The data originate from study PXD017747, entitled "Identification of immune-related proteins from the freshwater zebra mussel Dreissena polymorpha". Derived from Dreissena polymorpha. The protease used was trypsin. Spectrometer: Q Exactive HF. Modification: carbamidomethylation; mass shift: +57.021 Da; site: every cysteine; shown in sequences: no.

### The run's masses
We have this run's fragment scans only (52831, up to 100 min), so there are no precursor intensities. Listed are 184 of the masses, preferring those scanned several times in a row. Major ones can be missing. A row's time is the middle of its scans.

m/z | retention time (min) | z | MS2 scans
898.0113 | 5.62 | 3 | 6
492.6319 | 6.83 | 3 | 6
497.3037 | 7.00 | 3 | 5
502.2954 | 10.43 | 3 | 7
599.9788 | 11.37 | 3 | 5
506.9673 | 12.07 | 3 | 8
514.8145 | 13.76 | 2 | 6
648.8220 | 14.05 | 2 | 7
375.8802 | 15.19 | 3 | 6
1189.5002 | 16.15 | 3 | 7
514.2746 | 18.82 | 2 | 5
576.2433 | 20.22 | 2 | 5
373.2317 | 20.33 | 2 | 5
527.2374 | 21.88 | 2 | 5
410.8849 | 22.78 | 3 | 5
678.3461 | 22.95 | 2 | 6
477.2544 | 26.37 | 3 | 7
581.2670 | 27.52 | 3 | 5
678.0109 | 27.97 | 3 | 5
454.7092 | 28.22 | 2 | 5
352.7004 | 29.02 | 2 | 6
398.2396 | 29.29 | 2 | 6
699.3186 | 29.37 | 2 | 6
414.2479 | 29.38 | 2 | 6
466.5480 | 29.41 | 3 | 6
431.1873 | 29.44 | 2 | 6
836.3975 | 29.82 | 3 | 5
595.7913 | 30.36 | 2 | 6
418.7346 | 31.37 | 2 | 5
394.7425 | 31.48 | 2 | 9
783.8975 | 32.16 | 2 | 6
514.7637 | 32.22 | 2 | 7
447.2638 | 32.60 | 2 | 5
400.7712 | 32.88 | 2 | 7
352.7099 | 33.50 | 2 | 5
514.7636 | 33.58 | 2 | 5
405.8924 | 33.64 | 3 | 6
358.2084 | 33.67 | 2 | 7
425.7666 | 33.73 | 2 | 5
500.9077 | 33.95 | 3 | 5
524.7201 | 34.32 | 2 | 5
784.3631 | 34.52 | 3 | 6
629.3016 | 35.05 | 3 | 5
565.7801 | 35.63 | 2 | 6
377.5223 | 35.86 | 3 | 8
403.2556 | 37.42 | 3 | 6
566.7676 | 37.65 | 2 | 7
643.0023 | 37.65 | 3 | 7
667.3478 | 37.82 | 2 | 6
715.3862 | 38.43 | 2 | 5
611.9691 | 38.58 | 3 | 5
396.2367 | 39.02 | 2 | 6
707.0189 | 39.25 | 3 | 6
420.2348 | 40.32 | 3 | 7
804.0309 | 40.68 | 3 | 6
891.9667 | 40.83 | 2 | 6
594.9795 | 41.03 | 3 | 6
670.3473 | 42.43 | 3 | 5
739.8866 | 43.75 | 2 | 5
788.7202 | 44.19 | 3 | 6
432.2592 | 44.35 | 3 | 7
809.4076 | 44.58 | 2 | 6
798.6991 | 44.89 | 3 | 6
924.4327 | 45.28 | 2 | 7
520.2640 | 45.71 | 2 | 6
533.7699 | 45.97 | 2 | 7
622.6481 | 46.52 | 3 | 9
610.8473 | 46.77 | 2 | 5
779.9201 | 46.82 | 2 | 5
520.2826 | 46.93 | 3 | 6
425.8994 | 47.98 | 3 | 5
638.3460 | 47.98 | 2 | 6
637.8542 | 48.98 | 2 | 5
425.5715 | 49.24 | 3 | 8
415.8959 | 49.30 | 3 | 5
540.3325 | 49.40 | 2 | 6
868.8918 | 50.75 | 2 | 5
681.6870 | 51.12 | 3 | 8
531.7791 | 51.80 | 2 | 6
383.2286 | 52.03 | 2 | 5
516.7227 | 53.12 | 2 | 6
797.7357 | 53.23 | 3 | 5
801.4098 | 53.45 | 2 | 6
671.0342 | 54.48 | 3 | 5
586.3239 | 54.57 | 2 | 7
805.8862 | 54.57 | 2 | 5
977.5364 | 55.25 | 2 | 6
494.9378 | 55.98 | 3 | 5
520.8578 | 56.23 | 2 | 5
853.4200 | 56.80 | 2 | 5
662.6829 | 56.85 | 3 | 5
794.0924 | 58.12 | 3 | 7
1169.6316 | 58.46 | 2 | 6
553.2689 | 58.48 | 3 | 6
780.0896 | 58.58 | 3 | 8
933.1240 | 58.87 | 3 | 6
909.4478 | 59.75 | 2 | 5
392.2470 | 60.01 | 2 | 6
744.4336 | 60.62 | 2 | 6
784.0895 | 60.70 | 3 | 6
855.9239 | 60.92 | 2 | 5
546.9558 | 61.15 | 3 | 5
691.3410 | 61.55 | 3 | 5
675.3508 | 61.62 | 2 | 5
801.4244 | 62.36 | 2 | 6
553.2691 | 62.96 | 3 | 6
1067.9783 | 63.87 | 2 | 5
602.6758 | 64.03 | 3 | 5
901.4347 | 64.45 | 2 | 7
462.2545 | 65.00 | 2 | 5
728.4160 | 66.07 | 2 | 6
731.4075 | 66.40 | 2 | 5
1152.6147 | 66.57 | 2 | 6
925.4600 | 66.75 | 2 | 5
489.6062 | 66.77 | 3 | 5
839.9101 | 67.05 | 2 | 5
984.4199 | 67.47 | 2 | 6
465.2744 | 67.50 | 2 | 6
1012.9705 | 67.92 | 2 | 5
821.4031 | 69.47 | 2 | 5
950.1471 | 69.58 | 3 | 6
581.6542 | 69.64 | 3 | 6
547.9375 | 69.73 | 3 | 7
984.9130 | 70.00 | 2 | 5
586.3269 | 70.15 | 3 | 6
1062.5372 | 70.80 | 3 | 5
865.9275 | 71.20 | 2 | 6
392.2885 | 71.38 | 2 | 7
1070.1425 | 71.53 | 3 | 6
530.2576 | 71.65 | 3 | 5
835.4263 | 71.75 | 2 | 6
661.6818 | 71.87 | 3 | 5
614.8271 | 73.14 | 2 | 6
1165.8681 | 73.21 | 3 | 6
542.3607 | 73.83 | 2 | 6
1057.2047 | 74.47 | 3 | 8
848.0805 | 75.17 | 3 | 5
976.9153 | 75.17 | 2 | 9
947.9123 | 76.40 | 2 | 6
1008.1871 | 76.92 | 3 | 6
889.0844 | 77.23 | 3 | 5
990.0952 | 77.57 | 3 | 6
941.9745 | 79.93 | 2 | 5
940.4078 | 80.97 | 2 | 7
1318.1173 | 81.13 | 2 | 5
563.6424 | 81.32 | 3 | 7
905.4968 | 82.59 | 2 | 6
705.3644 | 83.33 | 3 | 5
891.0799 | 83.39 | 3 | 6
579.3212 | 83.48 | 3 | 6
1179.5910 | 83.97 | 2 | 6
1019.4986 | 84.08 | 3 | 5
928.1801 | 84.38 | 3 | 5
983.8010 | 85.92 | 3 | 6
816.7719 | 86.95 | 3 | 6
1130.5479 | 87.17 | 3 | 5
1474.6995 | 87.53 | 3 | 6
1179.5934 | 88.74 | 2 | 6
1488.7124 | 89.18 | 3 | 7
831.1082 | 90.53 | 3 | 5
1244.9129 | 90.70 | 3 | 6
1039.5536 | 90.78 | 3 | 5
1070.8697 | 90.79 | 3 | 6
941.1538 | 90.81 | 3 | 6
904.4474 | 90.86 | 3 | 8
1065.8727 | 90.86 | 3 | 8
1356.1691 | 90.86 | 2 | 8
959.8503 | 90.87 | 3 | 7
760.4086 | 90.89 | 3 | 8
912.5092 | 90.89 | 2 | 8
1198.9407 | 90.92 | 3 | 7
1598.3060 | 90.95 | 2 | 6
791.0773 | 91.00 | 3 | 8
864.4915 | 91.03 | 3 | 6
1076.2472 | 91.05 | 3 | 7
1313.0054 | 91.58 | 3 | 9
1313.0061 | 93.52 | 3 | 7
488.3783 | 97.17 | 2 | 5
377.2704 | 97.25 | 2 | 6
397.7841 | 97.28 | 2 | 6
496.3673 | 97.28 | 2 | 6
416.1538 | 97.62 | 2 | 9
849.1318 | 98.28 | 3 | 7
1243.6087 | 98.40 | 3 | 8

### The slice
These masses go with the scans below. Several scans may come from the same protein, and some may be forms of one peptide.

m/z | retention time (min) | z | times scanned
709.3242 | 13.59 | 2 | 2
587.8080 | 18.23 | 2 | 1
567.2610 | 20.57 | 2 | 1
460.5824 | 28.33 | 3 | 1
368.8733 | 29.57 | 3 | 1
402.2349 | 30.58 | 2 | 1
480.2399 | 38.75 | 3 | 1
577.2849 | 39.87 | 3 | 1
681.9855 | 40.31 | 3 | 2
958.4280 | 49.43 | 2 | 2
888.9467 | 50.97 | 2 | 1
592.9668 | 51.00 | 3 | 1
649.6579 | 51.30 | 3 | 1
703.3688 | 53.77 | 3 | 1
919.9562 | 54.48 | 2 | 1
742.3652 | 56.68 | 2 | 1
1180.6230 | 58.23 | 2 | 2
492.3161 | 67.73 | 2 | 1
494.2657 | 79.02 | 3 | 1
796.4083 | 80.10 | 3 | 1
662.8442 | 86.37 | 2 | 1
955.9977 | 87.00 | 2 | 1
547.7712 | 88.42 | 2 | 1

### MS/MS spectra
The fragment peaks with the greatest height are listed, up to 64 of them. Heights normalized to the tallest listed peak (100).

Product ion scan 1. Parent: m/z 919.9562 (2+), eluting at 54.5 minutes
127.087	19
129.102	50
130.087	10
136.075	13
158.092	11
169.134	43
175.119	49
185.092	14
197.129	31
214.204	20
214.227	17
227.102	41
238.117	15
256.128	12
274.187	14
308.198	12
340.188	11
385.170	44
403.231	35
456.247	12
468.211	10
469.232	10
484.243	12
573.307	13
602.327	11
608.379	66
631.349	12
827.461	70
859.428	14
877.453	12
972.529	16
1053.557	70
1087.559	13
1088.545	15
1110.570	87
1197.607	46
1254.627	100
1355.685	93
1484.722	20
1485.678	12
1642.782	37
Possible identities:
  VPSAETGSGPEPVLDEVR (0.99)
Fragment ions: 175.119 y1 | 274.187 y2 | 403.231 y3 | 631.349 y5 | 827.461 y7 | 1053.557 y9 | 1110.570 y10 | 1197.607 y11 | 1254.627 y12 | 1355.685 y13 | 1484.722 y14 | 1642.782 y16 | 197.129 b2 | 484.243 b5 | 158.092 y1-NH3 | 169.134 a2 | 456.247 a5 | 185.092 internal PS | 227.102 internal PE | 238.117 internal PSA-H2O | 256.128 internal PSA | 385.170 internal PSAE

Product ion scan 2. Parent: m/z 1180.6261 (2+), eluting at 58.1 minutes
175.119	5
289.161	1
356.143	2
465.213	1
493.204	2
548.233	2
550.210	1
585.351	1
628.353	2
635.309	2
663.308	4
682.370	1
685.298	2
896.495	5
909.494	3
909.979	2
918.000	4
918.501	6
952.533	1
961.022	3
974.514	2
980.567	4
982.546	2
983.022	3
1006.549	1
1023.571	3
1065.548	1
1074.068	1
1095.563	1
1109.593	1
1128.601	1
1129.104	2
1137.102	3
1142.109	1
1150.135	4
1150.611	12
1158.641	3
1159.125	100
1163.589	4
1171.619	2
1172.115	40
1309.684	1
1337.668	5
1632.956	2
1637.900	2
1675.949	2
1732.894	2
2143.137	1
Possible identities: no confident match

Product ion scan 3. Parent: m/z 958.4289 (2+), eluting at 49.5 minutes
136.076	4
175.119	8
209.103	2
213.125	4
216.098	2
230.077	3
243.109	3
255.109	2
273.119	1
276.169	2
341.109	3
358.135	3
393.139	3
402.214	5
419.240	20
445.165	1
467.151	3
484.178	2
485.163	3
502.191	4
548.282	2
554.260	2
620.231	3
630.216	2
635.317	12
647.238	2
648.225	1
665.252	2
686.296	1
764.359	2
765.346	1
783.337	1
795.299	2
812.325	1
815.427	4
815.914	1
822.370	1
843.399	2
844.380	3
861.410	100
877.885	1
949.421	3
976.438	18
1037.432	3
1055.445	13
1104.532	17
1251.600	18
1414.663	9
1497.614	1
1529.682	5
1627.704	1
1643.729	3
Possible identities:
  GSQNDYFKDPESEPFR (0.99)
Fragment ions: 175.119 y1 | 419.240 y3 | 548.282 y4 | 635.317 y5 | 764.359 y6 | 861.410 y7 | 976.438 y8 | 1104.532 y9 | 1251.600 y10 | 1414.663 y11 | 1529.682 y12 | 765.346 y12²⁺ | 1643.729 y13 | 822.370 y13²⁺ | 273.119 b3 | 502.191 b5 | 665.252 b6 | 812.325 b7 | 1055.445 b9 | 1497.614 b13 | 402.214 y3-NH3 | 843.399 y7-H2O | 844.380 y7-NH3 | 877.885 y14-NH3²⁺ | 255.109 b3-H2O | 484.178 b5-H2O | 485.163 b5-NH3 | 647.238 b6-H2O | 648.225 b6-NH3 | 795.299 b7-NH3 | 1037.432 b9-H2O | 949.421 p-H2O²⁺ | 216.098 internal SQ | 230.077 internal ND | 243.109 internal QN | 276.169 internal FK | 358.135 internal QND | 393.139 internal NDY | 445.165 internal SQND | 554.260 internal DYFK | 136.076 imm(Y)

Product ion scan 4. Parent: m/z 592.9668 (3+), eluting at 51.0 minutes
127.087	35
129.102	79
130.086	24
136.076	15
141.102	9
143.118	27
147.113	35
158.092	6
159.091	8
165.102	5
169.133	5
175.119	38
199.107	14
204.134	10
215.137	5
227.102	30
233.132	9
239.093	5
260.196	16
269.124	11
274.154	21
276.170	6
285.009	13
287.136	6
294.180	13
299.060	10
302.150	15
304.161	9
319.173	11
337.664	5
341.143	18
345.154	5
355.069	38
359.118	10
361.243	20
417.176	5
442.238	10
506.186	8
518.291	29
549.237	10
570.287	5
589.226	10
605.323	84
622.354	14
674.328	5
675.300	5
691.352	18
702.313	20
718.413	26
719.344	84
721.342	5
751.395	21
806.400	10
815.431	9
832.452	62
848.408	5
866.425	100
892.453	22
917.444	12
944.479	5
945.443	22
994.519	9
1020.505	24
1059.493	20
Possible identities:
  GIDRYNPENLSTLER (0.99)
Fragment ions: 175.119 y1 | 304.161 y2 | 518.291 y4 | 605.323 y5 | 718.413 y6 | 832.452 y7 | 442.238 b4 | 719.344 b6 | 945.443 b8 | 1059.493 b9 | 158.092 y1-NH3 | 287.136 y2-NH3 | 815.431 y7-NH3 | 944.479 y8-NH3 | 702.313 b6-NH3 | 143.118 a2 | 691.352 a6 | 917.444 a8 | 341.143 internal NPE | 549.237 internal DRYN | 136.076 imm(Y)

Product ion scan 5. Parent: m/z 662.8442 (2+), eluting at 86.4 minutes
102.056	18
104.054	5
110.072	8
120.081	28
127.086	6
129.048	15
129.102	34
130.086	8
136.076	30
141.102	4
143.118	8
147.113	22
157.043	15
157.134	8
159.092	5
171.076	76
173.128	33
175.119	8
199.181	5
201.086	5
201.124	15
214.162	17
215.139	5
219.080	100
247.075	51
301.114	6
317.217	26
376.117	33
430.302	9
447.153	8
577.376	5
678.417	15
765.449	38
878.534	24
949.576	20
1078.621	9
Possible identities:
  DMEALSTFLGLK (0.99)
Fragment ions: 147.113 y1 | 317.217 y3 | 430.302 y4 | 577.376 y5 | 678.417 y6 | 765.449 y7 | 878.534 y8 | 949.576 y9 | 1078.621 y10 | 247.075 b2 | 376.117 b3 | 447.153 b4 | 129.102 y1-H2O | 130.086 y1-NH3 | 219.080 a2 | 173.128 internal LS-CO | 201.086 internal EA | 201.124 internal LS | 102.056 imm(E) | 104.054 imm(M) | 120.081 imm(F)

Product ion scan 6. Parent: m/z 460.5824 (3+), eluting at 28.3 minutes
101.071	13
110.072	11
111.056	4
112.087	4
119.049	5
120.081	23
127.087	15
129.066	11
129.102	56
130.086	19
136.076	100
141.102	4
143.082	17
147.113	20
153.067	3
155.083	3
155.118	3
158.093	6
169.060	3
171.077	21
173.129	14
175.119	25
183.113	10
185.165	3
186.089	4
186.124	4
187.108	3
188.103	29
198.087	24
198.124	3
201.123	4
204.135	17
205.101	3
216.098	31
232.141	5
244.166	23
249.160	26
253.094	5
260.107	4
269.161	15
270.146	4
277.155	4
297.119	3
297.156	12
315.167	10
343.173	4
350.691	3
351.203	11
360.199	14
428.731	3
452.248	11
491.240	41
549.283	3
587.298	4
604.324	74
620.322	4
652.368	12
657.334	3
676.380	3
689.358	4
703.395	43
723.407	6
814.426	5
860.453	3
Possible identities:
  YLKDHATVTFGK (0.99)
Fragment ions: 147.113 y1 | 204.135 y2 | 351.203 y3 | 452.248 y4 | 652.368 y6 | 723.407 y7 | 277.155 b2 | 657.334 b5 | 129.102 y1-H2O | 130.086 y1-NH3 | 186.124 y2-H2O | 187.108 y2-NH3 | 249.160 a2 | 110.072 imm(H) | 120.081 imm(F) | 136.076 imm(Y)
Likely also present: NTVLMQGR (2+, m/z 459.74): 175.119 y1 | 216.098 b2 | 232.141 y2 | 315.167 b3 | 360.199 y3 | 491.240 y4 | 604.324 y5 | 703.395 y6

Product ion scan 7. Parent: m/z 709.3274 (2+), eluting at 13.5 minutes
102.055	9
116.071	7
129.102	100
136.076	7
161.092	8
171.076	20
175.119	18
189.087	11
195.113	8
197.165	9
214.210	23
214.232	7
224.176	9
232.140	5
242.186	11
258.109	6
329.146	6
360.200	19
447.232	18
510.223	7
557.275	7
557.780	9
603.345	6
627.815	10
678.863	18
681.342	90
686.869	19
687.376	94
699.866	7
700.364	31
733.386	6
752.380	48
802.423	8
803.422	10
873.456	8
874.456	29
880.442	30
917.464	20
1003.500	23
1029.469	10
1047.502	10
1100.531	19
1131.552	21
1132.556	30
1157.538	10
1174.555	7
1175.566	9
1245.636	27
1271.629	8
Possible identities:
  STEGYQAPHSGQR (0.99)
Fragment ions: 175.119 y1 | 360.200 y3 | 447.232 y4 | 681.342 y6 | 752.380 y7 | 880.442 y8 | 1100.531 y10 | 189.087 b2 | 171.076 b2-H2O | 161.092 a2 | 102.055 imm(E) | 136.076 imm(Y)

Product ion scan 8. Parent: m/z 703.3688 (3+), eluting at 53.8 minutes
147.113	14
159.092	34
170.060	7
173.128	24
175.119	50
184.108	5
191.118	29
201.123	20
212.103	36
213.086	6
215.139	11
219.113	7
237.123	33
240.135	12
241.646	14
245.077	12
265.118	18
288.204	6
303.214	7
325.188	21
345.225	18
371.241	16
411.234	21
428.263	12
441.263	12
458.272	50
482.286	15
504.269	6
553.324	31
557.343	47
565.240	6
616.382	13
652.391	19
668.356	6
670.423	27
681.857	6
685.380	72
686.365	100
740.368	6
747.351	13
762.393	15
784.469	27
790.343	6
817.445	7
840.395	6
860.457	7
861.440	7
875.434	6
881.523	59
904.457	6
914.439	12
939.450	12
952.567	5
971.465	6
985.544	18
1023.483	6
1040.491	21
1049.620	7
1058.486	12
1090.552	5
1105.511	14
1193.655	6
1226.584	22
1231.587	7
Possible identities:
  AFTGEGHTLGSPAPNLVSPVR selected as M+1 (0.99)
Fragment ions: 175.119 y1 | 371.241 y3 | 458.272 y4 | 557.343 y5 | 670.423 y6 | 784.469 y7 | 881.523 y8 | 441.263 y8²⁺ | 952.567 y9 | 1049.620 y10 | 1193.655 y12 | 219.113 b2 | 914.439 b9 | 971.465 b10 | 1058.486 b11 | 1226.584 b13 | 1040.491 b11-H2O | 191.118 a2 | 325.188 internal PNL

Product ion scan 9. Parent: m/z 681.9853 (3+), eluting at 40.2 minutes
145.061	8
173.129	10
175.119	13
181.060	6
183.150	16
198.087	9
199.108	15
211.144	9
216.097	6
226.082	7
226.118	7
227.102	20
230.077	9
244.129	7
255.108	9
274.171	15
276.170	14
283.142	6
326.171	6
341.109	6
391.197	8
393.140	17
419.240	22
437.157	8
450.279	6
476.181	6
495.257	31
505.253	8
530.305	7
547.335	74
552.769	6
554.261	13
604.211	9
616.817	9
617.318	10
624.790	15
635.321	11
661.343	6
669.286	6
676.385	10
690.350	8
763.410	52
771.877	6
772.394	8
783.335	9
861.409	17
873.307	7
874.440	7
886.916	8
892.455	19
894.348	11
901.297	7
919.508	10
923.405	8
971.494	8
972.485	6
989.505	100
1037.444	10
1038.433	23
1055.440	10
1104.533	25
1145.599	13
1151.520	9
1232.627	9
Compared with scan 3, this peptide measures about 128.09 Da heavier. Shared peaks include scan 3's b9. Moved by the same mass: that scan's y3 to 547.335 (y4 here), y5 to 763.410 (y6 here), y6 to 892.455 (y7 here), y7 to 989.505 (y8 here), y8 to 1104.533 (y9 here).
Possible identities:
  GSQNDYFKDPESEPFRK (0.99)
Fragment ions: 450.279 y3 | 547.335 y4 | 274.171 y4²⁺ | 763.410 y6 | 892.455 y7 | 989.505 y8 | 495.257 y8²⁺ | 1104.533 y9 | 552.769 y9²⁺ | 1232.627 y10 | 616.817 y10²⁺ | 690.350 y11²⁺ | 771.877 y12²⁺ | 145.061 b2 | 1055.440 b9 | 530.305 y4-NH3 | 874.440 y7-H2O | 971.494 y8-H2O | 972.485 y8-NH3 | 255.108 b3-H2O | 198.087 internal SQ-H2O | 199.108 internal PE-CO | 216.097 internal SQ | 227.102 internal PE | 230.077 internal ND | 244.129 internal KD | 276.170 internal FK | 391.197 internal FKD | 393.140 internal NDY | 554.261 internal DYFK | 617.318 y10²⁺ isotope

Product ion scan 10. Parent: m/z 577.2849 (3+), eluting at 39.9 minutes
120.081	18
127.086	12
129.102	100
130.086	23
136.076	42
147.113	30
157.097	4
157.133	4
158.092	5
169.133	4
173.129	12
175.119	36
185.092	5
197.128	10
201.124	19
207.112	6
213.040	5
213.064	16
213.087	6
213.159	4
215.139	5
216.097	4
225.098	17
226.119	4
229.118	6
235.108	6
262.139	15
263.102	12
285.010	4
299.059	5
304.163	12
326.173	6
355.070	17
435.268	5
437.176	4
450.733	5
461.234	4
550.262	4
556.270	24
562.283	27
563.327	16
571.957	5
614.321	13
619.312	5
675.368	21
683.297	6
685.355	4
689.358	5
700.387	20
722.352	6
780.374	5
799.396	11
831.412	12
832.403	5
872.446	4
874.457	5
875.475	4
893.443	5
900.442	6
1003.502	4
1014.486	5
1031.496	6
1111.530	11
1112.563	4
Possible identities:
  KFDLDPDSHITAQDK (0.99)
Fragment ions: 147.113 y1 | 262.139 y2 | 461.234 y4 | 562.283 y5 | 675.368 y6 | 1014.486 y9 | 1111.530 y10 | 556.270 y10²⁺ | 619.312 b5 | 129.102 y1-H2O | 130.086 y1-NH3 | 326.173 internal LDP | 437.176 internal PDSH | 550.262 internal PDSHI | 120.081 imm(F)

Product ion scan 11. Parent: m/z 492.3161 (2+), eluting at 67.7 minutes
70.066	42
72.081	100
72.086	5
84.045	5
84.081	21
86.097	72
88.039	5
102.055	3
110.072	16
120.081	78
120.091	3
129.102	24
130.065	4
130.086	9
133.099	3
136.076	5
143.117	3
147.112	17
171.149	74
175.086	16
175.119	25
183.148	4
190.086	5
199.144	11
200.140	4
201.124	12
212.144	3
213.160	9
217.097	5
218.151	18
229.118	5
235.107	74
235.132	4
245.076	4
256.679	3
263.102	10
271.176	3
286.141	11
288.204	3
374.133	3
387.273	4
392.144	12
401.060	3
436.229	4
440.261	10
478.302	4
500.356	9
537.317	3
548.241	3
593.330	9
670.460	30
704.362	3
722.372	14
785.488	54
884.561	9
Possible identities:
  VVDGLLVLR (0.99)
Fragment ions: 175.119 y1 | 288.204 y2 | 387.273 y3 | 500.356 y4 | 670.460 y6 | 785.488 y7 | 884.561 y8 | 199.144 b2 | 271.176 y2-NH3 | 171.149 a2 | 213.160 internal LV | 286.141 internal DGL | 72.081 imm(V) | 86.097 imm(L/I) | 88.039 imm(D)
Likely also present: DFEDFIAK (2+, m/z 492.74): 147.112 y1 | 218.151 y2 | 263.102 b2 | 392.144 b3 | 478.302 y4 | 593.330 y5 | 722.372 y6

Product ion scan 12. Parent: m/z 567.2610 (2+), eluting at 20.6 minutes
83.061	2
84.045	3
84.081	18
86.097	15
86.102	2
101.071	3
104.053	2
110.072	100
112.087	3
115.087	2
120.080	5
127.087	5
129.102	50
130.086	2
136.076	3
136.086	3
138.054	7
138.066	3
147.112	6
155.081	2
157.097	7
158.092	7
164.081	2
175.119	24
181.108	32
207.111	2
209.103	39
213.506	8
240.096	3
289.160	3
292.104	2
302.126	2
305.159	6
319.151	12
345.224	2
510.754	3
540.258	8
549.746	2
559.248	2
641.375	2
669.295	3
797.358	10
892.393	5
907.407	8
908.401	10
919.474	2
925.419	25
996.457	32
Possible identities:
  HAQQESMFR (0.99)
Fragment ions: 175.119 y1 | 540.258 y4 | 669.295 y5 | 797.358 y6 | 925.419 y7 | 996.457 y8 | 209.103 b2 | 158.092 y1-NH3 | 305.159 y2-NH3 | 907.407 y7-H2O | 908.401 y7-NH3 | 319.151 b3-H2O | 181.108 a2 | 84.045 imm(E-H2O) | 101.071 imm(Q) | 104.053 imm(M) | 110.072 imm(H) | 112.087 imm(R-NH3) | 120.080 imm(F)

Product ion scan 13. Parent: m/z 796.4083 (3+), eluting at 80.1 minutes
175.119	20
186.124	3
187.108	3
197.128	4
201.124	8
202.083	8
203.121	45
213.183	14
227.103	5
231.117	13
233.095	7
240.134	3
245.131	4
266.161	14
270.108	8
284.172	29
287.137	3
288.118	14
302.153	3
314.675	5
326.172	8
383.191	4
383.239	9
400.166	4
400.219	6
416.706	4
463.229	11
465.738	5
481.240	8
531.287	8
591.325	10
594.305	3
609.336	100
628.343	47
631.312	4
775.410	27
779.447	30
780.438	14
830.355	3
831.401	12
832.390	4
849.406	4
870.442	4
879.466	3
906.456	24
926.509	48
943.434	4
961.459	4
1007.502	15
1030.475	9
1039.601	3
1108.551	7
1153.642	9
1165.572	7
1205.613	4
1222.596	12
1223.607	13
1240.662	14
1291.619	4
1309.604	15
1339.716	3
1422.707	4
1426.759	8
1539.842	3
Possible identities:
  VMTGELGCLSVSNIFGIPEVHK (0.99)
Fragment ions: 284.172 y2 | 383.239 y3 | 609.336 y5 | 779.447 y7 | 926.509 y8 | 1039.601 y9 | 1153.642 y10 | 1240.662 y11 | 1339.716 y12 | 1426.759 y13 | 1539.842 y14 | 231.117 b2 | 631.312 b6 | 961.459 b9 | 266.161 y2-H2O | 591.325 y5-H2O | 870.442 y16-NH3²⁺ | 830.355 b8-H2O | 943.434 b9-H2O | 1030.475 b10-H2O | 203.121 a2 | 187.108 internal SV | 201.124 internal LS | 202.083 internal SN | 227.103 internal PE | 233.095 internal MT | 270.108 internal TGE-H2O | 288.118 internal TGE | 326.172 internal PEV | 463.229 internal PEVH

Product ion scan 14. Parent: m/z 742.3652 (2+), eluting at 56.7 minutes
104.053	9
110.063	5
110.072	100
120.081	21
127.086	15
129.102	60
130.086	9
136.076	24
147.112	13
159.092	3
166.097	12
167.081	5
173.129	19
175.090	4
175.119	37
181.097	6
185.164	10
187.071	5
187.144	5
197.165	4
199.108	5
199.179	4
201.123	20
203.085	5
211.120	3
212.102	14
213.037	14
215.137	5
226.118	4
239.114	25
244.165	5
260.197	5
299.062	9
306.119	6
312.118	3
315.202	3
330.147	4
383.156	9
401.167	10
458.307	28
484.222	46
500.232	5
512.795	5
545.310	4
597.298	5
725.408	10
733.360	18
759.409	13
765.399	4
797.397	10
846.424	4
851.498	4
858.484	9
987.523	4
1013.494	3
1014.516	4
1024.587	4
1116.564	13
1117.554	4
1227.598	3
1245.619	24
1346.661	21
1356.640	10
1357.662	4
Possible identities:
  HTEEEVWDIAVR (0.99)
Fragment ions: 175.119 y1 | 458.307 y4 | 759.409 y6 | 858.484 y7 | 987.523 y8 | 1116.564 y9 | 1245.619 y10 | 1346.661 y11 | 239.114 b2 | 1227.598 y10-H2O | 211.120 a2 | 733.360 p-H2O²⁺ | 110.072 imm(H) | 159.092 imm(W)

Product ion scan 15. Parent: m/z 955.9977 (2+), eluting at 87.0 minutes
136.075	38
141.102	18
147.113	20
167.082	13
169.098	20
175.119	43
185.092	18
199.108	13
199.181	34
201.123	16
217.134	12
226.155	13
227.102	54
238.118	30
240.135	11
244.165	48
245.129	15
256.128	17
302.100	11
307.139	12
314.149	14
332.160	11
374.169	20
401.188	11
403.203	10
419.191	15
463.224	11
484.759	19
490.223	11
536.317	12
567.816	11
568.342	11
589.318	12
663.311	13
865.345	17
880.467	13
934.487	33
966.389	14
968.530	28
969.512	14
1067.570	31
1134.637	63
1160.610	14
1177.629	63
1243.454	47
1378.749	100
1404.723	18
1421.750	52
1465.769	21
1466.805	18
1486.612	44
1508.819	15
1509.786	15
Possible identities:
  APSFSPFPMK(+43.01)LETFLR (0.35)
Fragment ions: 175.119 y1 | 536.317 y4 | 1177.629 y9 | 589.318 y9²⁺ | 1421.750 y11 | 1508.819 y12 | 169.098 b2 | 256.128 b3 | 403.203 b4 | 490.223 b5 | 1160.610 y9-NH3 | 1404.723 y11-NH3 | 238.118 b3-H2O | 141.102 a2 | 314.149 internal PSF-H2O | 332.160 internal PSF | 419.191 internal PSFS | 663.311 internal PSFSPF

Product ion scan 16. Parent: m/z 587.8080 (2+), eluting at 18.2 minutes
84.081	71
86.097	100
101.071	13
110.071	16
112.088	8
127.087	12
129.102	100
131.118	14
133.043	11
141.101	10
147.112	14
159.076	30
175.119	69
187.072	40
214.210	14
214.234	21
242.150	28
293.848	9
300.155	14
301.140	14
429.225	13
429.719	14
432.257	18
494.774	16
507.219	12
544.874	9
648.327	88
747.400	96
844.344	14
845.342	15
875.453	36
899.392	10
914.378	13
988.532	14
Possible identities:
  GELQVSEKER (0.99)
Fragment ions: 175.119 y1 | 432.257 y3 | 648.327 y5 | 747.400 y6 | 875.453 y7 | 988.532 y8 | 494.774 y8²⁺ | 187.072 b2 | 300.155 b3 | 429.225 y7-H2O²⁺ | 429.719 y7-NH3²⁺ | 159.076 a2 | 242.150 internal LQ | 84.081 imm(K-NH3) | 86.097 imm(L/I) | 101.071 imm(Q) | 112.088 imm(R-NH3)

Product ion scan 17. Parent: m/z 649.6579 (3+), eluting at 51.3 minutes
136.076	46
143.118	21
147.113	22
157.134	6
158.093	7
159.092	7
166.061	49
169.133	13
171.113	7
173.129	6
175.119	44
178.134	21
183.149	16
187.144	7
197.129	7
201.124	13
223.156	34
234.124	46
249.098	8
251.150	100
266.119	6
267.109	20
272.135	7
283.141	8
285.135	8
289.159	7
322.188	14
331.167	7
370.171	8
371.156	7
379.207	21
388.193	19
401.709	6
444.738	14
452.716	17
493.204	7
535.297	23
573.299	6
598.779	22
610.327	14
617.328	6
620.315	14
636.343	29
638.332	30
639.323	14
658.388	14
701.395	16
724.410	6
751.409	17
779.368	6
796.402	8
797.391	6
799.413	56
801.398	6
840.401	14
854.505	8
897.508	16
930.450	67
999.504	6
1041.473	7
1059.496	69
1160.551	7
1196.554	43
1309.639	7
Possible identities:
  LHQSTALHEMYTFVNR (0.99)
Fragment ions: 175.119 y1 | 289.159 y2 | 535.297 y4 | 636.343 y5 | 799.413 y6 | 930.450 y7 | 1059.496 y8 | 1196.554 y9 | 598.779 y9²⁺ | 1309.639 y10 | 251.150 b2 | 379.207 b3 | 638.332 b6 | 751.409 b7 | 444.738 b8²⁺ | 158.093 y1-NH3 | 272.135 y2-NH3 | 1041.473 y8-H2O | 840.401 y14-NH3²⁺ | 620.315 b6-H2O | 999.504 b9-H2O | 223.156 a2 | 610.327 a6 | 249.098 internal HE-H2O | 267.109 internal HE | 322.188 internal ALH | 136.076 imm(Y)

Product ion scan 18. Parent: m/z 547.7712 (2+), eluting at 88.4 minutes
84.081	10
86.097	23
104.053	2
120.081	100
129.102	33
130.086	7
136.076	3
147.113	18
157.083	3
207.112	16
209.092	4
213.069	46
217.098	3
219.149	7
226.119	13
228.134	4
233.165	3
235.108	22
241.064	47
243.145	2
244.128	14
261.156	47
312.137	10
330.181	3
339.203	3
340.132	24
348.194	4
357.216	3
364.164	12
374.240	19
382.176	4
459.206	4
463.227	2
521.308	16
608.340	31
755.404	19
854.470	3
Possible identities: unassigned

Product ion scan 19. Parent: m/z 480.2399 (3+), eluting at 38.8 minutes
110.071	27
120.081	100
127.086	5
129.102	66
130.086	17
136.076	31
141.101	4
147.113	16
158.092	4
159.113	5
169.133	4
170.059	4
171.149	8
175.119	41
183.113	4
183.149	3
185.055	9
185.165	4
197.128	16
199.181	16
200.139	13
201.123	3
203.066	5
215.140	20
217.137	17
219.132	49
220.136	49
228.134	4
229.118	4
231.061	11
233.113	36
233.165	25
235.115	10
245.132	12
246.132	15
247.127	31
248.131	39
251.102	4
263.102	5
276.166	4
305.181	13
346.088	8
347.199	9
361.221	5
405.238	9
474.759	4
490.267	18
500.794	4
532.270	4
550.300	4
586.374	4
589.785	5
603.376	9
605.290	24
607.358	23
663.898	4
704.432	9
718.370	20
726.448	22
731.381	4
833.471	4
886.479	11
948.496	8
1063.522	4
Possible identities:
  LFDDDETGKISAK (0.99)
Fragment ions: 147.113 y1 | 305.181 y3 | 603.376 y6 | 704.432 y7 | 833.471 y8 | 948.496 y9 | 474.759 y9²⁺ | 1063.522 y10 | 532.270 y10²⁺ | 589.785 y11²⁺ | 129.102 y1-H2O | 130.086 y1-NH3 | 200.139 y2-H2O | 201.123 y2-NH3 | 233.165 a2 | 346.088 internal DDD | 120.081 imm(F)

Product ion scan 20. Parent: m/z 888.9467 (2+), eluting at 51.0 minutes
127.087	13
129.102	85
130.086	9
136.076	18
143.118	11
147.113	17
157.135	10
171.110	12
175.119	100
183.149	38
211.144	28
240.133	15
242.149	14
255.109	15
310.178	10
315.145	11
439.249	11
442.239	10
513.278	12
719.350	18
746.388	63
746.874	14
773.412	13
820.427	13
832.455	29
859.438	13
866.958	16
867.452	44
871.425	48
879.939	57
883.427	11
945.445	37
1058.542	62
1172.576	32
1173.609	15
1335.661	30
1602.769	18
Same neutral mass as scan 4, in a different charge state and at about the same time. The peaks in common include scan 4's b4, b6, b8, y1 and y7.
Possible identities:
  GIDRYNPENLSTLER (0.99)
Fragment ions: 175.119 y1 | 832.455 y7 | 1058.542 y9 | 1335.661 y11 | 746.388 y12²⁺ | 171.110 b2 | 442.239 b4 | 719.350 b6 | 945.445 b8 | 1172.576 b10 | 1602.769 b14 | 143.118 a2 | 879.939 p-H2O²⁺ | 136.076 imm(Y)

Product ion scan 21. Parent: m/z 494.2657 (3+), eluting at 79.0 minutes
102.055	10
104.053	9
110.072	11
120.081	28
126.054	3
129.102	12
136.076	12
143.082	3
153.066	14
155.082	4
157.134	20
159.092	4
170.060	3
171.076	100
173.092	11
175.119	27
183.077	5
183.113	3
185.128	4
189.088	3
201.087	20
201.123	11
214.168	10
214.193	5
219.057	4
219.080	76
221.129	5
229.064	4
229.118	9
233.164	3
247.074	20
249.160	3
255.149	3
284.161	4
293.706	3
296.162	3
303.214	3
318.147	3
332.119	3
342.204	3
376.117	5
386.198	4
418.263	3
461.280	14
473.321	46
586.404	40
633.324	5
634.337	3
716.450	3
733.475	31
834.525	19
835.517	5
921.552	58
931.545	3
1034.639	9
Against scan 5, the neutral mass is about 156.10 Da heavier. Recurring here: scan 5's b2 and b3. Moved by the same mass: scan 5's y1 to 303.214 (y2 here), y3 to 473.321 (y4 here), y4 to 586.404 (y5 here), y5 to 733.475 (y6 here), y6 to 834.525 (y7 here).
Possible identities:
  DMEALSTFLGLKR (0.99)
Fragment ions: 175.119 y1 | 303.214 y2 | 473.321 y4 | 586.404 y5 | 293.706 y5²⁺ | 733.475 y6 | 834.525 y7 | 921.552 y8 | 461.280 y8²⁺ | 1034.639 y9 | 247.074 b2 | 376.117 b3 | 716.450 y6-NH3 | 229.064 b2-H2O | 219.080 a2 | 157.134 internal AL-CO | 171.076 internal ST-H2O | 173.092 internal EA-CO | 183.077 internal EA-H2O | 183.113 internal LS-H2O | 185.128 internal AL | 189.088 internal ST | 201.087 internal EA | 201.123 internal LS | 102.055 imm(E) | 104.053 imm(M) | 120.081 imm(F)

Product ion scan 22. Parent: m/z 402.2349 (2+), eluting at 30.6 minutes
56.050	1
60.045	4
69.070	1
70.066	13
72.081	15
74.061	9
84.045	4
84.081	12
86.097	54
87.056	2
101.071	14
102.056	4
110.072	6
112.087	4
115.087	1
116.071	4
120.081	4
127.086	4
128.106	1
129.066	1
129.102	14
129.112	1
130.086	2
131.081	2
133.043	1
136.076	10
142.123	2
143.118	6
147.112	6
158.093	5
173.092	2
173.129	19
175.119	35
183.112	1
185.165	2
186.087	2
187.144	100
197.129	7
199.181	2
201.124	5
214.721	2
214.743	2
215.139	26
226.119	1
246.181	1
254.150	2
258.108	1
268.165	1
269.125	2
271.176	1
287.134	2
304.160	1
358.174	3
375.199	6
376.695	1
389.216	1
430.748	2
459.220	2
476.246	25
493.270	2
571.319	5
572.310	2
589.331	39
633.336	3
Possible identities:
  TLLTAER (0.98)
Fragment ions: 175.119 y1 | 304.160 y2 | 375.199 y3 | 476.246 y4 | 589.331 y5 | 215.139 b2 | 158.093 y1-NH3 | 287.134 y2-NH3 | 358.174 y3-NH3 | 459.220 y4-NH3 | 571.319 y5-H2O | 572.310 y5-NH3 | 197.129 b2-H2O | 74.061 a1 | 187.144 a2 | 173.092 internal TA | 84.045 imm(E-H2O) | 86.097 imm(L/I) | 102.056 imm(E) | 112.087 imm(R-NH3) | 129.112 imm(R)

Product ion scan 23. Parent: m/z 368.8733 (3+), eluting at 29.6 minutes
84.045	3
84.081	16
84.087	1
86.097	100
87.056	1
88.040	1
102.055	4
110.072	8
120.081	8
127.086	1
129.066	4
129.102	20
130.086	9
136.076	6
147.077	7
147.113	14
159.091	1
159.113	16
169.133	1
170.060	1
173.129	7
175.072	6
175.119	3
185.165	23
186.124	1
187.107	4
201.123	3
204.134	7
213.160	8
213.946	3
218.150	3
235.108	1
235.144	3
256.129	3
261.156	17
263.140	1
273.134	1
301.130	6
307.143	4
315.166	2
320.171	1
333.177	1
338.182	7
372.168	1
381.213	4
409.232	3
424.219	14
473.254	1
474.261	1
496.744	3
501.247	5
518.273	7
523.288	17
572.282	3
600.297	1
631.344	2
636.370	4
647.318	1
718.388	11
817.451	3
Possible identities:
  ISSVSIHYAK (0.99)
Fragment ions: 147.113 y1 | 218.150 y2 | 381.213 y3 | 518.273 y4 | 718.388 y6 | 817.451 y7 | 409.232 y7²⁺ | 201.123 b2 | 129.102 y1-H2O | 130.086 y1-NH3 | 501.247 y4-NH3 | 173.129 a2 | 147.077 internal SS-CO | 159.113 internal SV-CO | 175.072 internal SS | 187.107 internal SV | 235.108 internal YA | 273.134 internal HY-CO | 301.130 internal HY | 320.171 internal SIH-H2O | 338.182 internal SIH | 372.168 internal HYA | 84.081 imm(K-NH3) | 86.097 imm(L/I) | 110.072 imm(H) | 136.076 imm(Y)

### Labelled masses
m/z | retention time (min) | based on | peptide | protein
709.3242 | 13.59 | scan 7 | STEGYQAPHSGQR | SRCR domain-containing protein (A0A9D4LT44)
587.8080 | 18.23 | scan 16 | GELQVSEKER | Ribosome maturation protein SBDS (A0A9D4N7Y9)
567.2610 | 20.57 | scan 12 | HAQQESMFR | Ribosome maturation protein SBDS (A0A9D4N7Y9)
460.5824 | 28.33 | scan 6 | YLKDHATVTFGK | Protein disulfide-isomerase (A0A9D4J4R7)
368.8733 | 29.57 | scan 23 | ISSVSIHYAK | SRCR domain-containing protein (A0A9D4LT44)
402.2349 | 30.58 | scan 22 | TLLTAER | Sema domain-containing protein (A0A9D4S779)
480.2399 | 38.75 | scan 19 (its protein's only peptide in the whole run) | LFDDDETGKISAK | EF-hand domain-containing protein (A0A9D4K3P9) (rests on one peptide)
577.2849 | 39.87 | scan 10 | KFDLDPDSHITAQDK | Failed axon connections homolog (A0A9D4L3I6)
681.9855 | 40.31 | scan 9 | GSQNDYFKDPESEPFRK | RRM domain-containing protein (A0A9D3YKS8)
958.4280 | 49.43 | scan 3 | GSQNDYFKDPESEPFR | RRM domain-containing protein (A0A9D3YKS8)
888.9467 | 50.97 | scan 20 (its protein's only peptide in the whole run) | GIDRYNPENLSTLER | Eukaryotic translation initiation factor 3 subunit K (A0A9D4QY44) (rests on one peptide)
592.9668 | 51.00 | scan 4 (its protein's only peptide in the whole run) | GIDRYNPENLSTLER | Eukaryotic translation initiation factor 3 subunit K (A0A9D4QY44) (rests on one peptide)
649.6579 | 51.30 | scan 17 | LHQSTALHEMYTFVNR | Sema domain-containing protein (A0A9D4S779)
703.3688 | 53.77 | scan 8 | AFTGEGHTLGSPAPNLVSPVR selected as M+1 | Uncharacterized protein (A0A9D4S2E2)
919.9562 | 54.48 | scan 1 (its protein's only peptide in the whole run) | VPSAETGSGPEPVLDEVR | Ataxin-3 homolog (A0A9D4L8K9) (rests on one peptide)
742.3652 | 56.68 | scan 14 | HTEEEVWDIAVR | Failed axon connections homolog (A0A9D4L3I6)
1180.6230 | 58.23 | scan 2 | no label | -
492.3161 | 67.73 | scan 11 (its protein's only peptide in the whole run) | VVDGLLVLR | Peptidyl-prolyl cis-trans isomerase (A0A9D4MFF9) (rests on one peptide)
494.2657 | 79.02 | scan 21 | DMEALSTFLGLKR | Failed axon connections homolog (A0A9D4L3I6)
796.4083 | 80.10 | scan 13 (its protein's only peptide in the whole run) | VMTGELGCLSVSNIFGIPEVHK | NADPH-dependent FMN reductase-like domain-containing protein (A0A9D4DAF2) (rests on one peptide)
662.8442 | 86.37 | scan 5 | DMEALSTFLGLK | Failed axon connections homolog (A0A9D4L3I6)
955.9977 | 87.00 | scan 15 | APSFSPFPMK(+43.01)LETFLR (only a guess) | Failed axon connections homolog (A0A9D4L3I6), if the peptide is right
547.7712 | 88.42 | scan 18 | no label | -

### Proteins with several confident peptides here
- Scans 3 and 9: 2 peptides of RRM domain-containing protein (DPMN_075647, A0A9D3YKS8). These scans cover residues 31-47 of its 128 residues.
- Scans 5, 10, 14 and 21: 4 peptides of Failed axon connections homolog (DPMN_092377, A0A9D4L3I6). These scans cover residues 107-121 and 185-209 of its 295 residues. Scan 15 may belong here too.
- Scans 7 and 23: 2 peptides of SRCR domain-containing protein (DPMN_026700, A0A9D4LT44). These scans cover residues 31-43 and 265-274 of its 371 residues.
- Scans 12 and 16: 2 peptides of Ribosome maturation protein SBDS (DPMN_012932, A0A9D4N7Y9). These scans cover residues 93-111 of its 256 residues.
- Scans 17 and 22: 2 peptides of Sema domain-containing protein (DPMN_017319, A0A9D4S779). These scans cover residues 935-941 and 1433-1448 of its 1489 residues.